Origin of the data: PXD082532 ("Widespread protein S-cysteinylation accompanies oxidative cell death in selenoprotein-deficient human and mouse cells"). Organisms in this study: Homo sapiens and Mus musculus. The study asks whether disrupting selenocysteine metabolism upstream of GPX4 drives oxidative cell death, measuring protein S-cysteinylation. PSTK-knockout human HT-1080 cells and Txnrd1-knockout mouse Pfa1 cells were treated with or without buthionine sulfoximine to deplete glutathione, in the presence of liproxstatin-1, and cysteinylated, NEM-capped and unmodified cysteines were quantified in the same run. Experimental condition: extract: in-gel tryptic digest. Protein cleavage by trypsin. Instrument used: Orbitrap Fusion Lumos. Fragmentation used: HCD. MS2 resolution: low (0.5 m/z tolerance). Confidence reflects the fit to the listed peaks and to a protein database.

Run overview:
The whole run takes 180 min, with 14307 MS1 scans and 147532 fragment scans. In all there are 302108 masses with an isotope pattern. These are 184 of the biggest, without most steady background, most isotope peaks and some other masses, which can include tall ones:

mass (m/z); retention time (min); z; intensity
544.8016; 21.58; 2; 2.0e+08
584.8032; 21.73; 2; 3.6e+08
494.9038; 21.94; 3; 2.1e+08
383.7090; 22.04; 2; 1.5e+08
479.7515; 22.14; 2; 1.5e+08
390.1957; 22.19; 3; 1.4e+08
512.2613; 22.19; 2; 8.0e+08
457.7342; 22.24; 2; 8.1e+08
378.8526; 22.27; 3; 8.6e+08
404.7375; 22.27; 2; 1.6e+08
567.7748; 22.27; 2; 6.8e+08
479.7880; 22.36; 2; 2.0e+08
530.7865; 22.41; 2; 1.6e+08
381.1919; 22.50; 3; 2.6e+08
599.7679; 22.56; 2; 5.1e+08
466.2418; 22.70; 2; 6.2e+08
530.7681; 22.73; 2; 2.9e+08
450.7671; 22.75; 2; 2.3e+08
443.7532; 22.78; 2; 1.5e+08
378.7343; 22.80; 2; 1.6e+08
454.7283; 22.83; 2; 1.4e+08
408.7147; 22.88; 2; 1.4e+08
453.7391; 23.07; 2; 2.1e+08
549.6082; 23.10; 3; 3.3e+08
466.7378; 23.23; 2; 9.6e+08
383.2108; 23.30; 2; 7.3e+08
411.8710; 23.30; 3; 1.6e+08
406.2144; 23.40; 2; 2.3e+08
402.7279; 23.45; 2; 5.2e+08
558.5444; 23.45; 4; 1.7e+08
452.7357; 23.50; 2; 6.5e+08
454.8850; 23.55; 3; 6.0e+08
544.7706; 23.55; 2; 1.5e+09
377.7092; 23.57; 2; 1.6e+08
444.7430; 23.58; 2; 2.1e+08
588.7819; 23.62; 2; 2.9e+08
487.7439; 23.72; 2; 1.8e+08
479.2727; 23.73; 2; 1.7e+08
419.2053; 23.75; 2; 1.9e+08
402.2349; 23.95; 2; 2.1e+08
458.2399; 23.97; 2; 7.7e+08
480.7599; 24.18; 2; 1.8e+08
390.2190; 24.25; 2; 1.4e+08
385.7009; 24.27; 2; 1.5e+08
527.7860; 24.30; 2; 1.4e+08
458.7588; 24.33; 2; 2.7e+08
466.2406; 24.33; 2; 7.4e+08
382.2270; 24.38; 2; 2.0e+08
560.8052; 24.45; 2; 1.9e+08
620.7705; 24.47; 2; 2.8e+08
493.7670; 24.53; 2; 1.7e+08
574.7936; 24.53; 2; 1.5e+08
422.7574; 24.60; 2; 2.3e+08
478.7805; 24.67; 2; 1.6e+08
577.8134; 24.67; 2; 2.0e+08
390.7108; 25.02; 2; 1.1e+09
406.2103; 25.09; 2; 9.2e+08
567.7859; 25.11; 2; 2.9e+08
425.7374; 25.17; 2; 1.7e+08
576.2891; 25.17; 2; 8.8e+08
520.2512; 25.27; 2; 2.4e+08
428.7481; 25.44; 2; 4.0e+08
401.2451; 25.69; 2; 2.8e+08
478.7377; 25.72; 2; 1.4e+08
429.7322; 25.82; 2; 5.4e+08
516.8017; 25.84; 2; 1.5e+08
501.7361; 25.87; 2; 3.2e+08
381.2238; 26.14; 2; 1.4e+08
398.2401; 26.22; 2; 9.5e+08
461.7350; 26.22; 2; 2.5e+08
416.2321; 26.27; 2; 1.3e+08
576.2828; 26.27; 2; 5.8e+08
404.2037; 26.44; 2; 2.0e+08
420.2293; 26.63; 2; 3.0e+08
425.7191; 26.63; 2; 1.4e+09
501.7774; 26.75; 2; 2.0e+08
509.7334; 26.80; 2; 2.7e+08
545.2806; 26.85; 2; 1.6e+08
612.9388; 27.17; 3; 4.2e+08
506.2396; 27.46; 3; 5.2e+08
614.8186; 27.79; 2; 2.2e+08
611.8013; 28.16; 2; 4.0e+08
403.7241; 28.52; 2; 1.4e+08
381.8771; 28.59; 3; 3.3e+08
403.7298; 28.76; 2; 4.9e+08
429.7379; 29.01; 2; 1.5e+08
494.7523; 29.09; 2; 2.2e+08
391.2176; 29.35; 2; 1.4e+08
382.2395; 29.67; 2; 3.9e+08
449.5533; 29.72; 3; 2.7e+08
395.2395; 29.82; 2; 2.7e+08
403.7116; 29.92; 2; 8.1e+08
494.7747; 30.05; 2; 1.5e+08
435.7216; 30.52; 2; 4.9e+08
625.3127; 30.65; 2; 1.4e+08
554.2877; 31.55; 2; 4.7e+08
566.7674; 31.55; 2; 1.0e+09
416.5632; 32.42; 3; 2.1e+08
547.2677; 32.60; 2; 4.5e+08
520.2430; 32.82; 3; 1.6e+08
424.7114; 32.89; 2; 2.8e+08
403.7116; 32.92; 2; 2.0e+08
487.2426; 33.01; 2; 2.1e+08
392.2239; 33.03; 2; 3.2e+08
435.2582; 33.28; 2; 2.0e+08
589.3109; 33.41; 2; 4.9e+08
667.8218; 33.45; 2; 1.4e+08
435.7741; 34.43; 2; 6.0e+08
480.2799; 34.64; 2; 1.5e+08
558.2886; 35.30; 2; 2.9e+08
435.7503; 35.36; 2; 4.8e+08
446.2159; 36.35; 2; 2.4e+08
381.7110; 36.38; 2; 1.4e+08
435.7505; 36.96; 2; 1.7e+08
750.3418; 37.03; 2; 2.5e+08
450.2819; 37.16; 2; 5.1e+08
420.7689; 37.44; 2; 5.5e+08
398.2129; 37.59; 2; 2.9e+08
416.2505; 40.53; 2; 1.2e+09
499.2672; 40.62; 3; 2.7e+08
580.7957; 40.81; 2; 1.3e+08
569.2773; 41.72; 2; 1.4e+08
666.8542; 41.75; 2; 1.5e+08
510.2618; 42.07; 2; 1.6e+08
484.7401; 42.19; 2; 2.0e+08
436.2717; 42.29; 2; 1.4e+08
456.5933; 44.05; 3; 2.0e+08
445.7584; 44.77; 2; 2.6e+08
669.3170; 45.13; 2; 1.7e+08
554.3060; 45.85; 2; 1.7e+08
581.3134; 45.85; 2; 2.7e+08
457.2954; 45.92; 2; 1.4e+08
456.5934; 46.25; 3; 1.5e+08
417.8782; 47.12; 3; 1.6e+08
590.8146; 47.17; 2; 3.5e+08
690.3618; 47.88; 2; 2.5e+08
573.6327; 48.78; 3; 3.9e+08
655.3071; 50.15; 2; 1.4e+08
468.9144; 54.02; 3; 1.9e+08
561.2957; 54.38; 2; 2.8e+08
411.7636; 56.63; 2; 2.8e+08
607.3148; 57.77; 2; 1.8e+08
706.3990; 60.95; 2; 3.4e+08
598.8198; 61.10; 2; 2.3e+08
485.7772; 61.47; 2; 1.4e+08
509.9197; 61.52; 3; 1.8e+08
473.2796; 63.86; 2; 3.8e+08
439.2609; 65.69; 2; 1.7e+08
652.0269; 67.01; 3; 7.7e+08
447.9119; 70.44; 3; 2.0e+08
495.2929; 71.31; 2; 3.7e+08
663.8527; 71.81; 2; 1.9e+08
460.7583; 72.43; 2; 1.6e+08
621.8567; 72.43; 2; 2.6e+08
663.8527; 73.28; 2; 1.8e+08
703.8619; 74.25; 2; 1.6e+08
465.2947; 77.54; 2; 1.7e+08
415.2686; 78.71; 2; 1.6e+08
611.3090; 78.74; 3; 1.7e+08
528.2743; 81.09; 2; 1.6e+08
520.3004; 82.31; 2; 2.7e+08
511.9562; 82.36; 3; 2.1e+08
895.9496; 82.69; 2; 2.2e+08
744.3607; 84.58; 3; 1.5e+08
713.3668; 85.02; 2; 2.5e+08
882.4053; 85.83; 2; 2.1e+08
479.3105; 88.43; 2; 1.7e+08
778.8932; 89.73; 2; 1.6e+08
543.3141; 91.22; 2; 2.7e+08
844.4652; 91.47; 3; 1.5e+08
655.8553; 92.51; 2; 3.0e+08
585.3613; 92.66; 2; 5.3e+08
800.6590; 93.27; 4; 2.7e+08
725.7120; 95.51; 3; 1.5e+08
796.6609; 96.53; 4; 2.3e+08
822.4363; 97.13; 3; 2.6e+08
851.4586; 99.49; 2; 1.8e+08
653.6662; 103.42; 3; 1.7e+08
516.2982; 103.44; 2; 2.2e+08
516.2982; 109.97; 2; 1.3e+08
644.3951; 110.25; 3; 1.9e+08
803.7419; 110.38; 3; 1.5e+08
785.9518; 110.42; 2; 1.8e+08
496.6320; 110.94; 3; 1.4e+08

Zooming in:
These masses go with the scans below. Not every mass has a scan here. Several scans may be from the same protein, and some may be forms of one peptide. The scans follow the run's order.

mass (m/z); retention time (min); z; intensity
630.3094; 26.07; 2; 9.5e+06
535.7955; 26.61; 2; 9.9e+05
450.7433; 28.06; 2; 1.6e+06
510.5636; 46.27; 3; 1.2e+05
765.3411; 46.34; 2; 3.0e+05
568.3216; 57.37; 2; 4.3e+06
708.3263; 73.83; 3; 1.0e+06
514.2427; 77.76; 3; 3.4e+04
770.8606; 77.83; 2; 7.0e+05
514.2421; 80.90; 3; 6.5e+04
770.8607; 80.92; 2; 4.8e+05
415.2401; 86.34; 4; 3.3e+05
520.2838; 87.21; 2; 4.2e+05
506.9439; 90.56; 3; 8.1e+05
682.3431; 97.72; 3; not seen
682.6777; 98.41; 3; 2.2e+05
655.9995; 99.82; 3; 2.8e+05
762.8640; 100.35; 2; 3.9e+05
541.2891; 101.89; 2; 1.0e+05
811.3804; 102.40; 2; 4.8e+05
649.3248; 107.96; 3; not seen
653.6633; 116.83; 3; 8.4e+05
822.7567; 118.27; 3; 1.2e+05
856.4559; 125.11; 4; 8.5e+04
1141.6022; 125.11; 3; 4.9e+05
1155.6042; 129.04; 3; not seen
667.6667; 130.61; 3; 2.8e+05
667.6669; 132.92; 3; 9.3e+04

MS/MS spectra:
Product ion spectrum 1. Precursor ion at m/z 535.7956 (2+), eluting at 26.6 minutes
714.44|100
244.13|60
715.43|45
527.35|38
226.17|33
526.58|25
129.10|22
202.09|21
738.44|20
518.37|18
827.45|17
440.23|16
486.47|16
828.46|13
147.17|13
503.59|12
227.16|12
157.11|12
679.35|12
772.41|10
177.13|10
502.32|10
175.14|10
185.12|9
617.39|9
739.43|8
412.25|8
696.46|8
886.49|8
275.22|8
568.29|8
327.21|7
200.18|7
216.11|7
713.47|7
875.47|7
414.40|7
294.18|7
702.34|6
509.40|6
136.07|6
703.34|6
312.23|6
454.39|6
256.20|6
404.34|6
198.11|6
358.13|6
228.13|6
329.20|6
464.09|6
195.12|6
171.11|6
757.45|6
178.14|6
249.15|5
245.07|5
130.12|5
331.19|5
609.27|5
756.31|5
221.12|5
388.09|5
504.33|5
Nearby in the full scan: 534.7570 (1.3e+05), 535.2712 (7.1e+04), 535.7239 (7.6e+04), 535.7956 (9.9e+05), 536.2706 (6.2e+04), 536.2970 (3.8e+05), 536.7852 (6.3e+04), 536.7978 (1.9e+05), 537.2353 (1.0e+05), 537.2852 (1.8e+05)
Best match: [+42.0106]-SNLPDNLKK, 80%
Annotated peaks:
- y6, 714.44
- b2, 244.13
- y6 iso1, 715.43
- b2-H2O, 226.17
- y1-H2O, 129.10
- y7, 827.45
- y1, 147.17
- y4, 502.32
- y5, 617.39
- y6-H2O, 696.46
- y2, 275.22
- a2, 216.11
- y7²⁺, 414.40
- a3, 329.20

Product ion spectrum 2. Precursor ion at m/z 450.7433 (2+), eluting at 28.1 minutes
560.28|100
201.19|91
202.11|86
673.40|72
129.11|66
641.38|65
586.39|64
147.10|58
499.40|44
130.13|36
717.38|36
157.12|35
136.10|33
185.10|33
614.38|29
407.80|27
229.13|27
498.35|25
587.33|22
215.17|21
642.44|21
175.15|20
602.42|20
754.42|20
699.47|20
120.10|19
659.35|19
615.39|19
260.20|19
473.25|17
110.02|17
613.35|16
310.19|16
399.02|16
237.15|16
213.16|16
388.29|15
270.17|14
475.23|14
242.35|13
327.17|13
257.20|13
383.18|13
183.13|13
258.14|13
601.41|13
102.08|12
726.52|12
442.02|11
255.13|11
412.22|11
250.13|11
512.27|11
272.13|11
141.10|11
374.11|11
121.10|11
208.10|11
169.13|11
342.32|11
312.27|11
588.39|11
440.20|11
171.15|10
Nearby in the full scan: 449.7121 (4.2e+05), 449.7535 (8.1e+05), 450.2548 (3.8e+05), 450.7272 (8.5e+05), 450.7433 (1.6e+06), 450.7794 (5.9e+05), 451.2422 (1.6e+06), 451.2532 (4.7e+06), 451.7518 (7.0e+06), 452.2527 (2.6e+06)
Best match: SNLPDNLK, 99%
Annotated peaks:
- y1-H2O, 129.11
- b6, 641.38
- y5, 586.39
- y1, 147.10
- b2-NH3, 185.10
- y5 iso1, 587.33
- b6 iso1, 642.44
- b7, 754.42
- y6, 699.47
- y2, 260.20
- prec-H2O²⁺, 442.02
- b4, 412.22

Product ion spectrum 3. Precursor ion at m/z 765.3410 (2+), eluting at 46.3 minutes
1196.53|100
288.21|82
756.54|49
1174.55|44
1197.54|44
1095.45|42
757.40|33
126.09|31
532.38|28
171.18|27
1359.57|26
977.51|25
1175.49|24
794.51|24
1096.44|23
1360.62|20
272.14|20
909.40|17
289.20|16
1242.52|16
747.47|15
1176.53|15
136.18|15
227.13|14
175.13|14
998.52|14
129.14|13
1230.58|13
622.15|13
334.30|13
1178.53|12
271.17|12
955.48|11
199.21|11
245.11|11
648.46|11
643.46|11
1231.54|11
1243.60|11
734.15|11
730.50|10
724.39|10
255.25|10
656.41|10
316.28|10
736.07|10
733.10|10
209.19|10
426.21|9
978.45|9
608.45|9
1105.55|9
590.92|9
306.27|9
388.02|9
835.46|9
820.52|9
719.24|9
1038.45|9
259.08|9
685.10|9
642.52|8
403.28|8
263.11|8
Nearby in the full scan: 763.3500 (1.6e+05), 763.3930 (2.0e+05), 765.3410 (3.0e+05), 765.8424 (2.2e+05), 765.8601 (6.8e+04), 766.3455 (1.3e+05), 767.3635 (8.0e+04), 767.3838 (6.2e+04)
Best match: [+42.0106]-KYTGEDFDEDLR, 90%
Annotated peaks:
- y10, 1196.53
- y2, 288.21
- prec-H2O²⁺, 756.54
- y10 iso1, 1197.54
- y9, 1095.45
- y4, 532.38
- b1, 171.18
- y11, 1359.57
- y6, 794.51
- y9 iso1, 1096.44
- y11 iso1, 1360.62
- y7, 909.40
- b10, 1242.52
- Y immonium, 136.18
- y1, 175.13
- b8, 998.52
- b2, 334.30
- y10-H2O, 1178.53
- y2-NH3, 271.17
- b10 iso1, 1243.60
- b2-H2O, 316.28
- a2, 306.27
- b6-NH3, 719.24
- y8, 1038.45
- y3, 403.28

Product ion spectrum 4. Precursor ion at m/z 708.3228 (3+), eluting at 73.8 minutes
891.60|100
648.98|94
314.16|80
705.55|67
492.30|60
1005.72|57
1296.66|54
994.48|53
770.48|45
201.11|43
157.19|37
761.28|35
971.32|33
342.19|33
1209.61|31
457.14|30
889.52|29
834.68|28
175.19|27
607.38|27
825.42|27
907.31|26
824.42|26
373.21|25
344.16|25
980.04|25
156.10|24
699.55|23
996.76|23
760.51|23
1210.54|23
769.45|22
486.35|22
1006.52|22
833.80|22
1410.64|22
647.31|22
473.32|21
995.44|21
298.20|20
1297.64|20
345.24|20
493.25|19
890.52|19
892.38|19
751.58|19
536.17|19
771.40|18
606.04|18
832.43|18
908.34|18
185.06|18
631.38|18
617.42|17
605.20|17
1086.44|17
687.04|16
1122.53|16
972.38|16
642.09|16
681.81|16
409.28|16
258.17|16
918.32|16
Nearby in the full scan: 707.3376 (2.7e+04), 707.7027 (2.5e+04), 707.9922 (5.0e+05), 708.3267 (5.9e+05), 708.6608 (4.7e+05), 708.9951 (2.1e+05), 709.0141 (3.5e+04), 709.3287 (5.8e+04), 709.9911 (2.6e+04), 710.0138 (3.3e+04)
Best match: LC[+125.0477]DEQLSSQSHYDFGLR, 99%
Annotated peaks:
- y15²⁺, 891.60
- y11²⁺, 648.98
- a2, 314.16
- y12²⁺, 705.55
- y4, 492.30
- y16²⁺, 1005.72
- y11, 1296.66
- y8, 994.48
- y6, 770.48
- y1-H2O, 157.19
- b2, 342.19
- y10, 1209.61
- b3, 457.14
- y7-H2O, 889.52
- y1, 175.19
- y5, 607.38
- y13-H2O²⁺, 760.51
- y10 iso1, 1210.54
- y13²⁺, 769.45
- y14²⁺, 833.80
- y8 iso1, 995.44
- y11 iso1, 1297.64
- y3, 345.24
- y4 iso1, 493.25
- y7-H2O iso1, 890.52
- y6 iso1, 771.40
- y10²⁺, 605.20
- y9, 1122.53
- b15²⁺, 918.32

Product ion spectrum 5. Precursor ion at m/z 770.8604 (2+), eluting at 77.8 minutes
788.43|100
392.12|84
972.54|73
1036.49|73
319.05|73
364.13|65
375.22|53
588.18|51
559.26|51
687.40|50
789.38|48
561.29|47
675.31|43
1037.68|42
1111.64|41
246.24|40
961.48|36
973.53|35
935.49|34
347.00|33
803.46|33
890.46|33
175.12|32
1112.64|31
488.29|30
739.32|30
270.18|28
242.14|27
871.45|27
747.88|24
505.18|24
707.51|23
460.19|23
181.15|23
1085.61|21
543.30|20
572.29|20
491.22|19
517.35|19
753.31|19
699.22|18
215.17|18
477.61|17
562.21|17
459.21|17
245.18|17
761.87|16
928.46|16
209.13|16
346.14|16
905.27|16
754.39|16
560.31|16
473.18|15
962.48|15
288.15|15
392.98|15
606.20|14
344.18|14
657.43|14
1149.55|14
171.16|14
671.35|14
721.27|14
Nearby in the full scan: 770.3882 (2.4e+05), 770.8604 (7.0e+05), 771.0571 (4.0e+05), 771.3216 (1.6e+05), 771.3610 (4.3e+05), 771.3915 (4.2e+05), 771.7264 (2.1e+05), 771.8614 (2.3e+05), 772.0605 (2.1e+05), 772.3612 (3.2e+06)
Best match: C[+125.0477]YLTM[+15.9949]TQALEAR, 99%
Annotated peaks:
- y7, 788.43
- b2, 392.12
- y9, 1036.49
- a2, 364.13
- y3, 375.22
- b4-H2O, 588.18
- y5, 559.26
- y6, 687.40
- y7 iso1, 789.38
- y9 iso1, 1037.68
- y2, 246.24
- y8, 935.49
- y1, 175.12
- y4, 488.29
- b3, 505.18
- b5, 753.31
- prec-H2O²⁺, 761.87
- y5 iso1, 560.31
- b2 iso1, 392.98
- b4, 606.20
- y6²⁺, 344.18
- y10, 1149.55

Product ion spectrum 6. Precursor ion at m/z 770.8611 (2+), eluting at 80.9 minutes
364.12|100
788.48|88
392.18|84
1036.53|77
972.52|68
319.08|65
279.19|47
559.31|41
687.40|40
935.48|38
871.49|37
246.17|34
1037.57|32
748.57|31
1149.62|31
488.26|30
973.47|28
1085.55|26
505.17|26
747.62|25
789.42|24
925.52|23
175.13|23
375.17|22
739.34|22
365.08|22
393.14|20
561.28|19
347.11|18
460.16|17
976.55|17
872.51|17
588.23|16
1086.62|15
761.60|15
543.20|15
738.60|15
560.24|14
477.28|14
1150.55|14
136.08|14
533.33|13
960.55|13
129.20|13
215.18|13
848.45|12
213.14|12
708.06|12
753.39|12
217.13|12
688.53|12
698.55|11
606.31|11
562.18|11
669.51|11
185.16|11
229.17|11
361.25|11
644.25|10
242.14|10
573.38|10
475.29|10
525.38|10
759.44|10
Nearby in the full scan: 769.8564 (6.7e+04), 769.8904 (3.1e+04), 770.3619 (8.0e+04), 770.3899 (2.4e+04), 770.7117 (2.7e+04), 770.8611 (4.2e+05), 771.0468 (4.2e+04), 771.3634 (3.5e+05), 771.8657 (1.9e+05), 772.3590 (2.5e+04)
Same precursor as scan 5, but 3 min later. Shared peaks include that scan's y3, y4, y5, y6, y7, y8, y9 and y10.
Best match: C[+125.0477]YLTM[+15.9949]TQALEAR, 99%
Annotated peaks:
- a2, 364.12
- y7, 788.48
- b2, 392.18
- y9, 1036.53
- y5, 559.31
- y6, 687.40
- y8, 935.48
- y2, 246.17
- y9 iso1, 1037.57
- y10, 1149.62
- y4, 488.26
- b3, 505.17
- y7 iso1, 789.42
- y1, 175.13
- y3, 375.17
- b2 iso1, 393.14
- b4-H2O, 588.23
- y5 iso1, 560.24
- a3, 477.28
- y10 iso1, 1150.55
- Y immonium, 136.08
- b5, 753.39
- y6 iso1, 688.53
- b4, 606.31
- y2-NH3, 229.17

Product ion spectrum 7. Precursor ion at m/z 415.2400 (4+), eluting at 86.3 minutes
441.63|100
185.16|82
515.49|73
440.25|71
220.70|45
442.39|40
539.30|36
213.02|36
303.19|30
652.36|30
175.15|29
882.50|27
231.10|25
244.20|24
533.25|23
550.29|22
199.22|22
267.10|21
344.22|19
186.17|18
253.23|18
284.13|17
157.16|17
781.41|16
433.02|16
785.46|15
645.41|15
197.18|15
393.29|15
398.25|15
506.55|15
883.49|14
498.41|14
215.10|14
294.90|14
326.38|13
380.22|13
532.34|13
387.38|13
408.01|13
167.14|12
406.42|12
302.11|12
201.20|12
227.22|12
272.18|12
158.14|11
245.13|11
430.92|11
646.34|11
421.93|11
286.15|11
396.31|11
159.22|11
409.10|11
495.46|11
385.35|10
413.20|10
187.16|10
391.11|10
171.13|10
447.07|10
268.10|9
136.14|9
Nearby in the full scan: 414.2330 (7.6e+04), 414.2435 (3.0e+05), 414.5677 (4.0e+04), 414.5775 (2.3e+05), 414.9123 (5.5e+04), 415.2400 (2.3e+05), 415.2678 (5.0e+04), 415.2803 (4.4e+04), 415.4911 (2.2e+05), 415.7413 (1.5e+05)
Best match: [+42.0106]-KLEHLITELVHQR, 90%
Annotated peaks:
- y7²⁺, 441.63
- y3, 440.25
- y3²⁺, 220.70
- y4, 539.30
- y2, 303.19
- y5, 652.36
- y1, 175.15
- y7, 882.50
- b4-NH3, 533.25
- b4, 550.29
- b2, 284.13
- y6, 781.41
- b5-H2O, 645.41
- y7 iso1, 883.49
- y8²⁺, 498.41
- y2-NH3, 286.15
- b3, 413.20
- b1, 171.13

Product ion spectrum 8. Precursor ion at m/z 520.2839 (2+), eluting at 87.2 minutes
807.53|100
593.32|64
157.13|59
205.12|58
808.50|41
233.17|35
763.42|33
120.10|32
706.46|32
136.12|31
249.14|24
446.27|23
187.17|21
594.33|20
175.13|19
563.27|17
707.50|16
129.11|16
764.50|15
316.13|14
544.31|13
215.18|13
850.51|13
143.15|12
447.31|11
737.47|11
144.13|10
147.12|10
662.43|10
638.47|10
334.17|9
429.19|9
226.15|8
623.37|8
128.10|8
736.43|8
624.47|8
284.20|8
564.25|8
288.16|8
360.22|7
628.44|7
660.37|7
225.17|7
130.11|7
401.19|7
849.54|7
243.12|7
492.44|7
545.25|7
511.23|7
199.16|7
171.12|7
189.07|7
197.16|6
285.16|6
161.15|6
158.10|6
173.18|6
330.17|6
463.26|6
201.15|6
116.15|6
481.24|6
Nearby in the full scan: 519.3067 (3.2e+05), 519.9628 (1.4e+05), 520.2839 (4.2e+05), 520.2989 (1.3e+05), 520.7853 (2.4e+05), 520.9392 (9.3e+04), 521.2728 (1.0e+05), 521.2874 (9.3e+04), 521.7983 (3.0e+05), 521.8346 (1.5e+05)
Best match: TMTLFSALR, 99%
Annotated peaks:
- y7, 807.53
- y5, 593.32
- y1-H2O, 157.13
- a2, 205.12
- y7 iso1, 808.50
- b2, 233.17
- F immonium, 120.10
- y6, 706.46
- y4, 446.27
- y1, 175.13
- y6 iso1, 707.50
- b3-H2O, 316.13
- b4, 447.31
- b3, 334.17
- b4-H2O or y4-NH3, 429.19

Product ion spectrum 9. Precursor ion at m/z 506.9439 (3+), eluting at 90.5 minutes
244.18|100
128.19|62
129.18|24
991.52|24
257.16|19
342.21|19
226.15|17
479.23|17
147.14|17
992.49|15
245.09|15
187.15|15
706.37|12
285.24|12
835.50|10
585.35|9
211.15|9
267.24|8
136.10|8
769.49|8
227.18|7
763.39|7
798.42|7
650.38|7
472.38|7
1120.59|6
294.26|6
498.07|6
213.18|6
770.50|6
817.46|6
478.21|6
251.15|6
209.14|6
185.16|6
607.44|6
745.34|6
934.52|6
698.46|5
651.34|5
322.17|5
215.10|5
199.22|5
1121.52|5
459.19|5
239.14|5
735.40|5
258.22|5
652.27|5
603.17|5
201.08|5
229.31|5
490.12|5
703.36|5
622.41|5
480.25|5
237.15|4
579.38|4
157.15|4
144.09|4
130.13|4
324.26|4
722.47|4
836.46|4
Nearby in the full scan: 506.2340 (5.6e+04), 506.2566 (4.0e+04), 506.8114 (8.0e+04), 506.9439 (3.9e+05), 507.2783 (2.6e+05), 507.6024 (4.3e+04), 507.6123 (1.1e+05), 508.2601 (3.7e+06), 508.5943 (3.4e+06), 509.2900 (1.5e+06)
Best match: unknown

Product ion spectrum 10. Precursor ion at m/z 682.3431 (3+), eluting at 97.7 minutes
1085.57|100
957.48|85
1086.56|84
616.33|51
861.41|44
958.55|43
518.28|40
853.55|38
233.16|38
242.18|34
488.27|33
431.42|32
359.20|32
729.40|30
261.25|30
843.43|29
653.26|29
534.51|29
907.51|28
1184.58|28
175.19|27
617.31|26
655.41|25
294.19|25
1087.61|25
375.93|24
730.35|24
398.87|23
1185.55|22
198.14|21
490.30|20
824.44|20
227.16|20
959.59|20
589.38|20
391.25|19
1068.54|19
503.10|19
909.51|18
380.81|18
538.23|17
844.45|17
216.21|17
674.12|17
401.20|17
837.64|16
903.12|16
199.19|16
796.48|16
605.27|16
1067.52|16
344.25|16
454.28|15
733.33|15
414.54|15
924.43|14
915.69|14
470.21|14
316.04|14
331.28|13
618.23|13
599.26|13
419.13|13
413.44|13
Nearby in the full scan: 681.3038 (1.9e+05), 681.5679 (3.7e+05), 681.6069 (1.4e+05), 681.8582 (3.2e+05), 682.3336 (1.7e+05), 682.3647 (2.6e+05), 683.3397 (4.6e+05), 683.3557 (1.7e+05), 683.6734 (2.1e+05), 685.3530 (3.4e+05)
Best match: M[+15.9949]LSAVSQQVQC[+125.0477]IQEALR, 99%
Annotated peaks:
- y8, 1085.57
- y7, 957.48
- y8 iso1, 1086.56
- y5, 616.33
- b8, 861.41
- y7 iso1, 958.55
- b5, 518.28
- a2, 233.16
- y4, 488.27
- b8²⁺, 431.42
- y3, 359.20
- y6, 729.40
- b2, 261.25
- b8-H2O, 843.43
- y9, 1184.58
- y1, 175.19
- y5 iso1, 617.31
- y9 iso1, 1185.55
- a5, 490.30
- a4, 391.25
- y8-NH3, 1068.54
- b8-H2O iso1, 844.45
- b4-H2O, 401.20
- b6, 605.27
- y8-H2O, 1067.52
- b7, 733.33
- b4, 419.13

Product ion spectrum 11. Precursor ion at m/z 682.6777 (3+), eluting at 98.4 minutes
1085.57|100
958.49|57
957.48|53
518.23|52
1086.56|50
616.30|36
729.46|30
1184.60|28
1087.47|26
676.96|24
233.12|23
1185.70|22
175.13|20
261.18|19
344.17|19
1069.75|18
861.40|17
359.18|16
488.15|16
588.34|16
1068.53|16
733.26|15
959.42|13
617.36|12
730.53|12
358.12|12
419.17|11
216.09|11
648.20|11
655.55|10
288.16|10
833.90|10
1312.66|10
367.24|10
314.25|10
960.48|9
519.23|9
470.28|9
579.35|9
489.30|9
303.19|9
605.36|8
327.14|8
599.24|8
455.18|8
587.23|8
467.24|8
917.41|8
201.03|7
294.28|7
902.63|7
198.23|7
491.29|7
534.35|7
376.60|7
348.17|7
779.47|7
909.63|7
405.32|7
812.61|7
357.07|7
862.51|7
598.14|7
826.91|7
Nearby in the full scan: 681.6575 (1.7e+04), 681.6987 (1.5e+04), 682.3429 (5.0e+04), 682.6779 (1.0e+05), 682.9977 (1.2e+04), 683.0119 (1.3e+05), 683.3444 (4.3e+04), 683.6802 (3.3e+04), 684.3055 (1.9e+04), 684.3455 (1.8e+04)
Best match: M[+15.9949]LSAVSQQVQC[+125.0477]IQEALR selected as M+1, 99%
Annotated peaks:
- y8, 1085.57
- y7, 957.48
- b5, 518.23
- y8 iso1, 1086.56
- y5, 616.30
- y6, 729.46
- y9, 1184.60
- a2, 233.12
- y9 iso1, 1185.70
- y1, 175.13
- b2, 261.18
- b8, 861.40
- y3, 359.18
- y4, 488.15
- y8-NH3, 1068.53
- b7, 733.26
- y5 iso1, 617.36
- y6 iso1, 730.53
- b4, 419.17
- y2, 288.16
- y10, 1312.66
- b5 iso1, 519.23
- y4-H2O, 470.28
- b6²⁺, 303.19
- b6, 605.36
- y5-NH3, 599.24
- b6-H2O, 587.23
- y8-H2O²⁺, 534.35
- b3, 348.17
- b13²⁺, 779.47
- b8 iso1, 862.51

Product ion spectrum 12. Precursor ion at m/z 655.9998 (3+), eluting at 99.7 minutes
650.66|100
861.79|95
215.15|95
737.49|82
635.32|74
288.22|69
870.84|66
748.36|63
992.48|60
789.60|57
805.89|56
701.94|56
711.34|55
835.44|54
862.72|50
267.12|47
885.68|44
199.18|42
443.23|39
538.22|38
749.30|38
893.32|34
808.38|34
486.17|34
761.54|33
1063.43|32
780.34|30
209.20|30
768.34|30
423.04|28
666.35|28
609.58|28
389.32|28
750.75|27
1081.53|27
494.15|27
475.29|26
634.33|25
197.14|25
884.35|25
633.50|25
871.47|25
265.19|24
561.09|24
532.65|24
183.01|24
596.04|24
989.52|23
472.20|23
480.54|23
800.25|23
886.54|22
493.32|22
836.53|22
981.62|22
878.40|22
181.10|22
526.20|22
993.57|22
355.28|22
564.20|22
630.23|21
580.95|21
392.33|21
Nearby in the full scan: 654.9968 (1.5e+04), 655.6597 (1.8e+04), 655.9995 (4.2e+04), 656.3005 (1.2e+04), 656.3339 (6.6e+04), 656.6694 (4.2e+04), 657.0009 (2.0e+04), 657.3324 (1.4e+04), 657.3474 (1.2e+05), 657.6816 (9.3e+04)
Best match: [+42.0106]-ALEHAFQLEHIMDLTR, 85%
Annotated peaks:
- y12²⁺, 737.49
- y5, 635.32
- y14²⁺, 870.84
- y6, 748.36
- b13²⁺, 789.60
- y13²⁺, 805.89
- y11²⁺, 701.94
- b6, 711.34
- y7, 885.68
- a2, 199.18
- y7²⁺, 443.23
- y6 iso1, 749.30
- b2-H2O, 209.20
- b11²⁺, 666.35
- y3, 389.32
- b9, 1081.53
- b4-H2O, 475.29
- y7 iso1, 886.54
- b4, 493.32
- b5 or y9²⁺, 564.20
- y14³⁺, 580.95

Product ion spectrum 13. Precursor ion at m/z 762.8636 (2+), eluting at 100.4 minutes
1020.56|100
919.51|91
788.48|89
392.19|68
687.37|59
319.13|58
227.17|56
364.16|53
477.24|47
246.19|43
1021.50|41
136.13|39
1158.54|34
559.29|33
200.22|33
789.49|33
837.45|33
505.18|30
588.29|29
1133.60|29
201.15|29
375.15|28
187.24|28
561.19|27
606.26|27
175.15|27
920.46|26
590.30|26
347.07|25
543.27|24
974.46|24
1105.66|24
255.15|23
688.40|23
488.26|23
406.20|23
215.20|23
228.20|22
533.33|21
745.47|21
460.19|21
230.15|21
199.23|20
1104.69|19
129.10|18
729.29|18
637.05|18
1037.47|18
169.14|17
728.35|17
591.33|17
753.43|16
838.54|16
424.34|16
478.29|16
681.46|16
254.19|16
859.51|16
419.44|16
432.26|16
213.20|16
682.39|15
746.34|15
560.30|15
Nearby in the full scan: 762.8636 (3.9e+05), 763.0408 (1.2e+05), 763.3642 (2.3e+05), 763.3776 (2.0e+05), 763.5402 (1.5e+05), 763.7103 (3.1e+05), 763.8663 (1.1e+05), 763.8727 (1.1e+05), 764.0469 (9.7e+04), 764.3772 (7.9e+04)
Compared with scan 5, the neutral mass is about 15.99 Da lighter. The peaks in common include that scan's b4, y1, y2, y3, y4, y5, y6 and y7. Moved by the same mass: scan 5's y8 to 919.51, y9 to 1020.56, y10 to 1133.60.
Best match: C[+125.0477]YLTMTQALEAR, 99%
Annotated peaks:
- y9, 1020.56
- y8, 919.51
- y7, 788.48
- b2, 392.19
- y6, 687.37
- a2, 364.16
- a3, 477.24
- y2, 246.19
- y9 iso1, 1021.50
- Y immonium, 136.13
- y5, 559.29
- y7 iso1, 789.49
- b3, 505.18
- b4-H2O, 588.29
- y10, 1133.60
- y3, 375.15
- b4, 606.26
- y1, 175.15
- y8 iso1, 920.46
- y6 iso1, 688.40
- y4, 488.26
- y8²⁺, 460.19
- b8, 1037.47
- y5 iso1, 560.30

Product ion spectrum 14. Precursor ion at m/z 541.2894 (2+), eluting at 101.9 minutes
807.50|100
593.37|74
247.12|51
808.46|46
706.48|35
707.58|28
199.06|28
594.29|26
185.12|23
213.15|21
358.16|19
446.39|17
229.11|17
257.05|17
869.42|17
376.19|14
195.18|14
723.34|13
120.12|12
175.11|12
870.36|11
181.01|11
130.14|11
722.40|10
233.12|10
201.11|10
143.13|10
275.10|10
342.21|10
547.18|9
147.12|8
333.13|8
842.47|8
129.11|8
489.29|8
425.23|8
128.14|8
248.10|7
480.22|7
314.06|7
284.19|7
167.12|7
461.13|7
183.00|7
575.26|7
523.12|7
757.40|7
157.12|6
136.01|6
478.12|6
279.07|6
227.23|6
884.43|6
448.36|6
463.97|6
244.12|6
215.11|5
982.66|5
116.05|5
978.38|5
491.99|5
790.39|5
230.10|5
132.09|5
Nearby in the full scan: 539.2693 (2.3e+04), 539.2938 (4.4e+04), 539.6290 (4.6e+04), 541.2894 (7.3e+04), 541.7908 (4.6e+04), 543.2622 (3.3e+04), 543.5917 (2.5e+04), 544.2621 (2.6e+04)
Against scan 8, the neutral mass is about 42.01 Da heavier. Recurring here: scan 8's y1, y4, y5, y6 and y7. Moved by the same mass: that scan's b2 to 275.10, b3 to 376.19, b4 to 489.29.
Best match: [+26.0157]-TM[+15.9949]TLFSALR, 90%
Annotated peaks:
- y7, 807.50
- y5, 593.37
- a2, 247.12
- y7 iso1, 808.46
- y6, 706.48
- y5 iso1, 594.29
- b3-H2O, 358.16
- y4, 446.39
- b2-H2O, 257.05
- b3, 376.19
- b6, 723.34
- F immonium, 120.12
- y1, 175.11
- b2, 275.10
- y3-NH3, 342.21
- b4, 489.29
- b1, 128.14
- y1-H2O, 157.12
- y7-NH3, 790.39

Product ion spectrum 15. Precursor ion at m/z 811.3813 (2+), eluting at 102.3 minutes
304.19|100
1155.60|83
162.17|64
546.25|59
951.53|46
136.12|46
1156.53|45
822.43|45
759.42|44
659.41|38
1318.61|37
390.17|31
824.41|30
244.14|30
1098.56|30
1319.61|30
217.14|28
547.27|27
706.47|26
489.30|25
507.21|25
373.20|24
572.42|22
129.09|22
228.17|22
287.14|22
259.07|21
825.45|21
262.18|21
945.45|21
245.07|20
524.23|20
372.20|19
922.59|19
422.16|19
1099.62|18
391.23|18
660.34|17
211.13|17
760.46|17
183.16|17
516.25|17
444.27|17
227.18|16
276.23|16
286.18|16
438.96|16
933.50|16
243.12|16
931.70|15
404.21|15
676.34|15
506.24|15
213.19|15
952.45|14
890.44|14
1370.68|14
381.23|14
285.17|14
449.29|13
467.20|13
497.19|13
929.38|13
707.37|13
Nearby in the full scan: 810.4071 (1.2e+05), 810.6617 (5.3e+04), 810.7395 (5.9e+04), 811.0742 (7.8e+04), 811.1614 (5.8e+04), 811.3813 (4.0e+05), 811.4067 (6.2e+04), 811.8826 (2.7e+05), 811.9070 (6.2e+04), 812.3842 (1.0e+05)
Best match: [+42.0106]-FNYGFEYLGVQDK, 55%
Annotated peaks:
- b2, 304.19
- y10, 1155.60
- a1, 162.17
- y5, 546.25
- y8, 951.53
- Y immonium, 136.12
- y10 iso1, 1156.53
- y7, 822.43
- y6, 659.41
- y11, 1318.61
- y3, 390.17
- y2-H2O, 244.14
- y9, 1098.56
- y11 iso1, 1319.61
- y5 iso1, 547.27
- y4, 489.30
- b4-NH3, 507.21
- y3-NH3, 373.20
- y1-H2O, 129.09
- b2-NH3, 287.14
- y2, 262.18
- b7-H2O, 945.45
- b4, 524.23
- y3-H2O, 372.20
- y9 iso1, 1099.62
- y6 iso1, 660.34
- a2, 276.23
- b2-H2O, 286.18
- y8-H2O, 933.50
- b4-H2O, 506.24
- y8 iso1, 952.45
- b3-H2O, 449.29
- b3, 467.20

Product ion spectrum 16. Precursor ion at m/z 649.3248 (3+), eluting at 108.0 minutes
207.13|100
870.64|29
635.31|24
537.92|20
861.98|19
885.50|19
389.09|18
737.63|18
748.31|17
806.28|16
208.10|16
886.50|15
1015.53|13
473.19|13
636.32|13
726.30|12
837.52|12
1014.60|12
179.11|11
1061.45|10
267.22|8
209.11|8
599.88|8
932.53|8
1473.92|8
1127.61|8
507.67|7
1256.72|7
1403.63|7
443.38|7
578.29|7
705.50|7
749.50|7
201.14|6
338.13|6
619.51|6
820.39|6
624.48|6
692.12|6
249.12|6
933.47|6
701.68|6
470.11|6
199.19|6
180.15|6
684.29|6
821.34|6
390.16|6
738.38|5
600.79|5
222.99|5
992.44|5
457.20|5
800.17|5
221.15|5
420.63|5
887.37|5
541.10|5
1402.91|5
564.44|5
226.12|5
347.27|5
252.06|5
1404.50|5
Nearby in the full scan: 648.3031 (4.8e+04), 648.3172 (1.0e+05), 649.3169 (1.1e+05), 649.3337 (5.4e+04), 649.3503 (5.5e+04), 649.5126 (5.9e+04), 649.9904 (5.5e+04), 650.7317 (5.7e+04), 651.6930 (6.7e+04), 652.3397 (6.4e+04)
Best match: no peptide assigned

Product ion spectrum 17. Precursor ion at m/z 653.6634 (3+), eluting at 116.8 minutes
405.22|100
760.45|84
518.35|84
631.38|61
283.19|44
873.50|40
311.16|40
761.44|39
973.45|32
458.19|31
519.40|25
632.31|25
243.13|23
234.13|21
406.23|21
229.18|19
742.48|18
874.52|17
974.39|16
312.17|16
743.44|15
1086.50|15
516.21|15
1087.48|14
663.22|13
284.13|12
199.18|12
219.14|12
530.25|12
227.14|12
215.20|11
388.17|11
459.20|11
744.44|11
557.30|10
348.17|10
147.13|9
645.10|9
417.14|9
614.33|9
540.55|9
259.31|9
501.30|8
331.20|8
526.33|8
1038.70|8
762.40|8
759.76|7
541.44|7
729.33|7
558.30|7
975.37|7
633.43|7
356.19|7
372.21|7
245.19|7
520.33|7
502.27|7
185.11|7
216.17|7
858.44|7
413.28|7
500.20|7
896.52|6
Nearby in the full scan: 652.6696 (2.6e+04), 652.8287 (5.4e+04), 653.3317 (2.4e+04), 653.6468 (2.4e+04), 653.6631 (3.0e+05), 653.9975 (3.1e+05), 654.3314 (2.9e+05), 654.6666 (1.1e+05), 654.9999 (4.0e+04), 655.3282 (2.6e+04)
Best match: FYFVGDEDLLEIIGNSK, 99%
Annotated peaks:
- y4, 405.22
- y7, 760.45
- y5, 518.35
- y6, 631.38
- a2, 283.19
- y8, 873.50
- b2, 311.16
- y7 iso1, 761.44
- b8, 973.45
- b3, 458.19
- y5 iso1, 519.40
- y6 iso1, 632.31
- y2, 234.13
- y4 iso1, 406.23
- y7-H2O or y14-H2O²⁺, 742.48
- y8 iso1, 874.52
- b8 iso1, 974.39
- b9, 1086.50
- y4-NH3, 388.17
- b3 iso1, 459.20
- b4, 557.30
- y3, 348.17
- y1, 147.13
- b5, 614.33
- y5-NH3, 501.30
- y3-NH3, 331.20
- b6, 729.33
- b7, 858.44
- y5-H2O, 500.20

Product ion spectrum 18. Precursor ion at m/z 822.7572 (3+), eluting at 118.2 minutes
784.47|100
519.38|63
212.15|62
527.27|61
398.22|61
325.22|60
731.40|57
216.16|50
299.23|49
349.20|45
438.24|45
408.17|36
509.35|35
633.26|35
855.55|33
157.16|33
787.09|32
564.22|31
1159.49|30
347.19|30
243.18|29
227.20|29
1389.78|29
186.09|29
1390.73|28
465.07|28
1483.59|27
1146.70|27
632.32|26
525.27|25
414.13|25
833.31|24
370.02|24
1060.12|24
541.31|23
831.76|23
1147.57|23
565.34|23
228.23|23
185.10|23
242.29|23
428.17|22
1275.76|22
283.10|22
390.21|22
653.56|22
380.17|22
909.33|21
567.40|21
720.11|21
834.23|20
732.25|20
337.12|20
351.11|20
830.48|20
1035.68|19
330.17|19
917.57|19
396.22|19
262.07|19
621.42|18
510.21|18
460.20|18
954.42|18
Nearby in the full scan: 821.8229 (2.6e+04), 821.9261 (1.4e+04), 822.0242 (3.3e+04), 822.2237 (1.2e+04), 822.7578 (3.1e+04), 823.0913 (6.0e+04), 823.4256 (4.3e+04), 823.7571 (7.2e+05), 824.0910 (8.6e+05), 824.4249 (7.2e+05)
Best match: [+42.0106]-M[+15.9949]FAGVSSIILNEDNSVVLGISSR, 85%
Annotated peaks:
- y5, 519.38
- y7, 731.40
- y3, 349.20
- b3, 408.17
- b6-H2O, 633.26
- y1-H2O, 157.16
- b5, 564.22
- y13, 1389.78
- y13 iso1, 1390.73
- b4, 465.07
- y11 or b22²⁺, 1146.70
- y6, 632.32
- b8-H2O, 833.31
- y12, 1275.76
- b3-H2O, 390.21
- a3, 380.17
- y7 iso1, 732.25
- b2, 337.12
- y8, 830.48
- y9, 917.57
- y2, 262.07

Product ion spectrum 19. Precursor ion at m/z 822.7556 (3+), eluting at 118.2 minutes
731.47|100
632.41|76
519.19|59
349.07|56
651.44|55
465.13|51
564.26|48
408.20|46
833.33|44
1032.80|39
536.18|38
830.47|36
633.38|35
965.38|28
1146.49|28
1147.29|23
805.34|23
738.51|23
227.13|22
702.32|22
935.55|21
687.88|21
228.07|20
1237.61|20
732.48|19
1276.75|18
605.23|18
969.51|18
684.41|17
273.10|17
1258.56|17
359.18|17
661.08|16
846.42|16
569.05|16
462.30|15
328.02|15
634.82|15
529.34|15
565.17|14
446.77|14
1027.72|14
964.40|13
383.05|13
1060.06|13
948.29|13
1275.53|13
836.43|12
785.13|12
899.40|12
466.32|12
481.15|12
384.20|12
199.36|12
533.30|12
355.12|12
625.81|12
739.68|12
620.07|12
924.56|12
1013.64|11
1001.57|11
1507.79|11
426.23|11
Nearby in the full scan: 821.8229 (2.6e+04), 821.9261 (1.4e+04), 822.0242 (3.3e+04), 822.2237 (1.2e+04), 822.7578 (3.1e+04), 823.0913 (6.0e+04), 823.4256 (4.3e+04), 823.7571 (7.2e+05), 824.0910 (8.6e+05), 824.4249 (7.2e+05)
Same precursor as scan 18 and at about the same time. The peaks in common include scan 18's b4, b5, y3, y5, y6, y7, y8 and y12.
Best match: [+42.0106]-M[+15.9949]FAGVSSIILNEDNSVVLGISSR, 90%
Annotated peaks:
- y7, 731.47
- y6, 632.41
- y5, 519.19
- y3, 349.07
- b6, 651.44
- b4, 465.13
- b5, 564.26
- b3, 408.20
- b8-H2O, 833.33
- y8, 830.47
- y6 iso1, 633.38
- y11 or b22²⁺, 1146.49
- b7, 738.51
- y7 iso1, 732.48
- b12²⁺, 661.08
- y4, 462.30
- b5 iso1, 565.17
- b9, 964.40
- y12, 1275.53
- b4 iso1, 466.32
- b7 iso1, 739.68
- y10-H2O, 1013.64
- y19²⁺, 1001.57

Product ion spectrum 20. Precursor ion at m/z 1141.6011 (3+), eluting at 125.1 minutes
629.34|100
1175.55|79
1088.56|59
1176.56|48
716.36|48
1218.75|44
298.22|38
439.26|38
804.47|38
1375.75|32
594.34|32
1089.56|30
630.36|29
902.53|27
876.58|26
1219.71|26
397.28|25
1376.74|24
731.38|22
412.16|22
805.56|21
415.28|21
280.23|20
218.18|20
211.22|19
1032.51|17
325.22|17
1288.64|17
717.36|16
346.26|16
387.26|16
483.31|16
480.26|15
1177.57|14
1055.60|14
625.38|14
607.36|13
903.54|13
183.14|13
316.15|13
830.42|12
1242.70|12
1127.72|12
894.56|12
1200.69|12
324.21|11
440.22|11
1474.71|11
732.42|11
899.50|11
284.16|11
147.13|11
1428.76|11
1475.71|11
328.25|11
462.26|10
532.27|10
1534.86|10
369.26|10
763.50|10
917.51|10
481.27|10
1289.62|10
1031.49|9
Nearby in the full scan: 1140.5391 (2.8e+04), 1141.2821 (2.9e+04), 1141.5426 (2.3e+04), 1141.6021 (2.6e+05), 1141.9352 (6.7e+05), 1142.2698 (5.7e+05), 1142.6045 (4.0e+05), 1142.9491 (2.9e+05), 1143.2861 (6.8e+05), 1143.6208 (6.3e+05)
Best match: ITTVPLPTAPNIPIIDYEVSISGEWSPWQAK, 99%
Annotated peaks:
- y5, 629.34
- y10, 1175.55
- y9, 1088.56
- y10 iso1, 1176.56
- y6, 716.36
- b12, 1218.75
- b3-H2O, 298.22
- y12, 1375.75
- y9 iso1, 1089.56
- y5 iso1, 630.36
- y7, 902.53
- b9-H2O, 876.58
- b12 iso1, 1219.71
- b4-H2O, 397.28
- y12 iso1, 1376.74
- b4, 415.28
- y2, 218.18
- y11, 1288.64
- y6 iso1, 717.36
- y3, 346.26
- a4, 387.26
- b6, 625.38
- b6-H2O, 607.36
- y7 iso1, 903.54
- b3, 316.15
- b9, 894.56
- b12-H2O, 1200.69
- y13, 1474.71
- y1, 147.13
- b14, 1428.76
- y13 iso1, 1475.71
- y3-H2O, 328.25
- y4, 532.27
- y11 iso1, 1289.62
- y8, 1031.49

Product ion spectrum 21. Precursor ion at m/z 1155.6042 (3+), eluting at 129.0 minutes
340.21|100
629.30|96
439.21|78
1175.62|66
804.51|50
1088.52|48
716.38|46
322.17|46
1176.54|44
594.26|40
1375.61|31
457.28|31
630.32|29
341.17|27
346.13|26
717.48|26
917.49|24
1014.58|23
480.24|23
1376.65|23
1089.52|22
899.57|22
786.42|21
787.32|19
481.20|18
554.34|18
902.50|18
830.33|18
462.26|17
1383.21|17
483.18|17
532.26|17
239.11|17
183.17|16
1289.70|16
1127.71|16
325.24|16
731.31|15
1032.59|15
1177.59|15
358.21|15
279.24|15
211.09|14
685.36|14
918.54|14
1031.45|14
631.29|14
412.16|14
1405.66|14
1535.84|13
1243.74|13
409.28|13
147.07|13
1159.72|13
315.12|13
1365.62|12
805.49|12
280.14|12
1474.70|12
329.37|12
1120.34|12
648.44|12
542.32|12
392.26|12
Against scan 20, the neutral mass is about 42.01 Da heavier. Recurring here: that scan's y5, y6, y7, y8, y9, y10, y12 and y13. Shifted by that mass: scan 20's b3 to 358.21, b4 to 457.28.
Best match: [+42.0106]-ITTVPLPTAPNIPIIDYEVSISGEWSPWQAK, 85%
Annotated peaks:
- b3-H2O, 340.21
- y5, 629.30
- b4-H2O, 439.21
- y10, 1175.62
- y9, 1088.52
- y6, 716.38
- y10 iso1, 1176.54
- y12, 1375.61
- b4, 457.28
- y5 iso1, 630.32
- y3, 346.13
- y6 iso1, 717.48
- y12 iso1, 1376.65
- y9 iso1, 1089.52
- b5, 554.34
- y7, 902.50
- y4, 532.26
- b2-H2O, 239.11
- b3, 358.21
- y8, 1031.45
- b12-NH3, 1243.74
- y1, 147.07
- y20²⁺, 1159.72
- y13, 1474.70

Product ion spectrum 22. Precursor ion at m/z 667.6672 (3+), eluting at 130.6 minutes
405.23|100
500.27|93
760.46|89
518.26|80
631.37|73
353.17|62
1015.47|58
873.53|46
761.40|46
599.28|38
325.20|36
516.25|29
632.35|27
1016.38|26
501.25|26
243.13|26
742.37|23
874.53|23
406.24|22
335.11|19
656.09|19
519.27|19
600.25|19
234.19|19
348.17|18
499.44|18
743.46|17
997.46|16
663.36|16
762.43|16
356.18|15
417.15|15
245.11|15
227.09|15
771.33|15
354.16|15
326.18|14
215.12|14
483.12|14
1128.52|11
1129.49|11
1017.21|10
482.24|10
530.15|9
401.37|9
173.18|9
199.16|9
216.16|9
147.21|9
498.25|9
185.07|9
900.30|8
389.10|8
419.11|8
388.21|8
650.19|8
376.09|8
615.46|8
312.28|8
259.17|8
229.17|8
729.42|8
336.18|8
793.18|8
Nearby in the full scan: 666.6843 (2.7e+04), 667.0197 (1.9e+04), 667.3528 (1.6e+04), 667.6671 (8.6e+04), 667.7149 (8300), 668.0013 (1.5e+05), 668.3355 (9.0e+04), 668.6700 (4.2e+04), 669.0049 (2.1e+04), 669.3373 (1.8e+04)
Relative to scan 17, this peptide measures about 42.01 Da heavier. Recurring here: scan 17's y1, y2, y3, y4, y5, y6, y7 and y8. Moved by the same mass: that scan's b2 to 353.17, b3 to 500.27, b4 to 599.28, b6 to 771.33, b7 to 900.30.
Best match: [+42.0106]-FYFVGDEDLLEIIGNSK, 75%
Annotated peaks:
- y4, 405.23
- b3, 500.27
- y7, 760.46
- y5, 518.26
- y6, 631.37
- b2, 353.17
- b8, 1015.47
- y8, 873.53
- y7 iso1, 761.40
- b4, 599.28
- a2, 325.20
- y6 iso1, 632.35
- b8 iso1, 1016.38
- y8 iso1, 874.53
- y4 iso1, 406.24
- b2-H2O, 335.11
- y5 iso1, 519.27
- b4 iso1, 600.25
- y2, 234.19
- y3, 348.17
- b8-H2O²⁺, 499.44
- b8-H2O, 997.46
- b6, 771.33
- b2 iso1, 354.16
- b9, 1128.52
- b3-H2O, 482.24
- y1, 147.21
- b7, 900.30
- y4-NH3, 388.21

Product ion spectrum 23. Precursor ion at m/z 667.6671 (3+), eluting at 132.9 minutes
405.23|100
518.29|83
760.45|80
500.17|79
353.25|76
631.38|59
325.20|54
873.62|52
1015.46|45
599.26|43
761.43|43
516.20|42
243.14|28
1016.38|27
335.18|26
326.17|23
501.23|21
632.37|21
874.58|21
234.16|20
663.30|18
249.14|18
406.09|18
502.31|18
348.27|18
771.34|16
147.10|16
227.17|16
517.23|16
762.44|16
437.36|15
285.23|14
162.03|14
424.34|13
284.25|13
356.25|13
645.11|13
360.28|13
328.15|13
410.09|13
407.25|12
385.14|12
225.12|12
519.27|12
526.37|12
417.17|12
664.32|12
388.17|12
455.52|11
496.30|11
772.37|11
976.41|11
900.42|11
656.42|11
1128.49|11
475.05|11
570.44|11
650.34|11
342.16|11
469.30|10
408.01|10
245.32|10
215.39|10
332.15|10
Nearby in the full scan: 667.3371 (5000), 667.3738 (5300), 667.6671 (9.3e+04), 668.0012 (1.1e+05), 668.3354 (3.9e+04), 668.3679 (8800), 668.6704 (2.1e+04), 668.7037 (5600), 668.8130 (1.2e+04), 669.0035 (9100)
Against scan 17, this peptide measures about 42.01 Da heavier. Shared peaks include that scan's y1, y2, y3, y4, y5, y6, y7 and y8. Shifted by that mass: that scan's b2 to 353.25, b3 to 500.17, b4 to 599.26, b5 to 656.42, b6 to 771.34.
Best match: [+42.0106]-FYFVGDEDLLEIIGNSK, 85%
Annotated peaks:
- y4, 405.23
- y5, 518.29
- y7, 760.45
- b3, 500.17
- b2, 353.25
- y6, 631.38
- a2, 325.20
- y8, 873.62
- b8, 1015.46
- b4, 599.26
- y7 iso1, 761.43
- b8 iso1, 1016.38
- b2-H2O, 335.18
- b3 iso1, 501.23
- y6 iso1, 632.37
- y8 iso1, 874.58
- y2, 234.16
- y4 iso1, 406.09
- y3, 348.27
- b6, 771.34
- y1, 147.10
- y8²⁺, 437.36
- a1, 162.03
- y5 iso1, 519.27
- y4-NH3, 388.17
- b7, 900.42
- b5, 656.42
- b9, 1128.49

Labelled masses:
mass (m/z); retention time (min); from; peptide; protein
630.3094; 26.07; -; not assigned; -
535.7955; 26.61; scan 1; [+42.0106]-SNLPDNLKK (uncertain); DYNC1H1, if the peptide is right
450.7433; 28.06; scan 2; SNLPDNLK; DYNC1H1
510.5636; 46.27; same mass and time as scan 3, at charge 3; [+42.0106]-KYTGEDFDEDLR; DYNC1H1
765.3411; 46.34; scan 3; [+42.0106]-KYTGEDFDEDLR; DYNC1H1
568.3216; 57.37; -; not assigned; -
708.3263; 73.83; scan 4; LC[+125.0477]DEQLSSQSHYDFGLR; DYNC1H1
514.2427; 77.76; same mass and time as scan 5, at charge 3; C[+125.0477]YLTM[+15.9949]TQALEAR; DYNC1H1
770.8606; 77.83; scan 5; C[+125.0477]YLTM[+15.9949]TQALEAR; DYNC1H1
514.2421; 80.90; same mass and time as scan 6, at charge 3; C[+125.0477]YLTM[+15.9949]TQALEAR; DYNC1H1
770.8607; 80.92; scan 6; C[+125.0477]YLTM[+15.9949]TQALEAR; DYNC1H1
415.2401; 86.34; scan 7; [+42.0106]-KLEHLITELVHQR; DYNC1H1
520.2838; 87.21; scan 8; TMTLFSALR; DYNC1H1
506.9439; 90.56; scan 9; not assigned; -
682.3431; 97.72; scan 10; M[+15.9949]LSAVSQQVQC[+125.0477]IQEALR; DYNC1H1
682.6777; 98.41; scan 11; M[+15.9949]LSAVSQQVQC[+125.0477]IQEALR selected as M+1; DYNC1H1
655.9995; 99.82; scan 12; [+42.0106]-ALEHAFQLEHIMDLTR; DYNC1H1
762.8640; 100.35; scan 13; C[+125.0477]YLTMTQALEAR; DYNC1H1
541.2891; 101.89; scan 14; [+26.0157]-TM[+15.9949]TLFSALR; DYNC1H1
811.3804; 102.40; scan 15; [+42.0106]-FNYGFEYLGVQDK (uncertain); DYNC1H1, if the peptide is right
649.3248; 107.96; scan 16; not assigned; -
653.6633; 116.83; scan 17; FYFVGDEDLLEIIGNSK; DYNC1H1
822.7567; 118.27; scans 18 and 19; [+42.0106]-M[+15.9949]FAGVSSIILNEDNSVVLGISSR; DYNC1H1
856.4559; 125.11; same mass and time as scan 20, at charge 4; ITTVPLPTAPNIPIIDYEVSISGEWSPWQAK; DYNC1H1
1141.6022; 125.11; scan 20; ITTVPLPTAPNIPIIDYEVSISGEWSPWQAK; DYNC1H1
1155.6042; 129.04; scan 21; [+42.0106]-ITTVPLPTAPNIPIIDYEVSISGEWSPWQAK; DYNC1H1
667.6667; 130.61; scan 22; [+42.0106]-FYFVGDEDLLEIIGNSK (uncertain); DYNC1H1, if the peptide is right
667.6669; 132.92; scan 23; [+42.0106]-FYFVGDEDLLEIIGNSK; DYNC1H1

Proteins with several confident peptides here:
- Scans 2, 3, 4, 5, 6, 7, 8, 10, 11, 12, 13, 14, 17, 18, 19, 20, 21 and 23: 11 peptides of Cytoplasmic dynein 1 heavy chain 1 (DYNC1H1, Q14204, Homo sapiens). These scans cover residues 1629-1645, 1657-1679, 1807-1819, 1888-1899, 1967-1983, 2026-2033, 2075-2091, 2436-2451, 2521-2551, 2602-2610 and 2966-2977 of its 4646 residues. Scans 1, 15 and 22 may belong here too.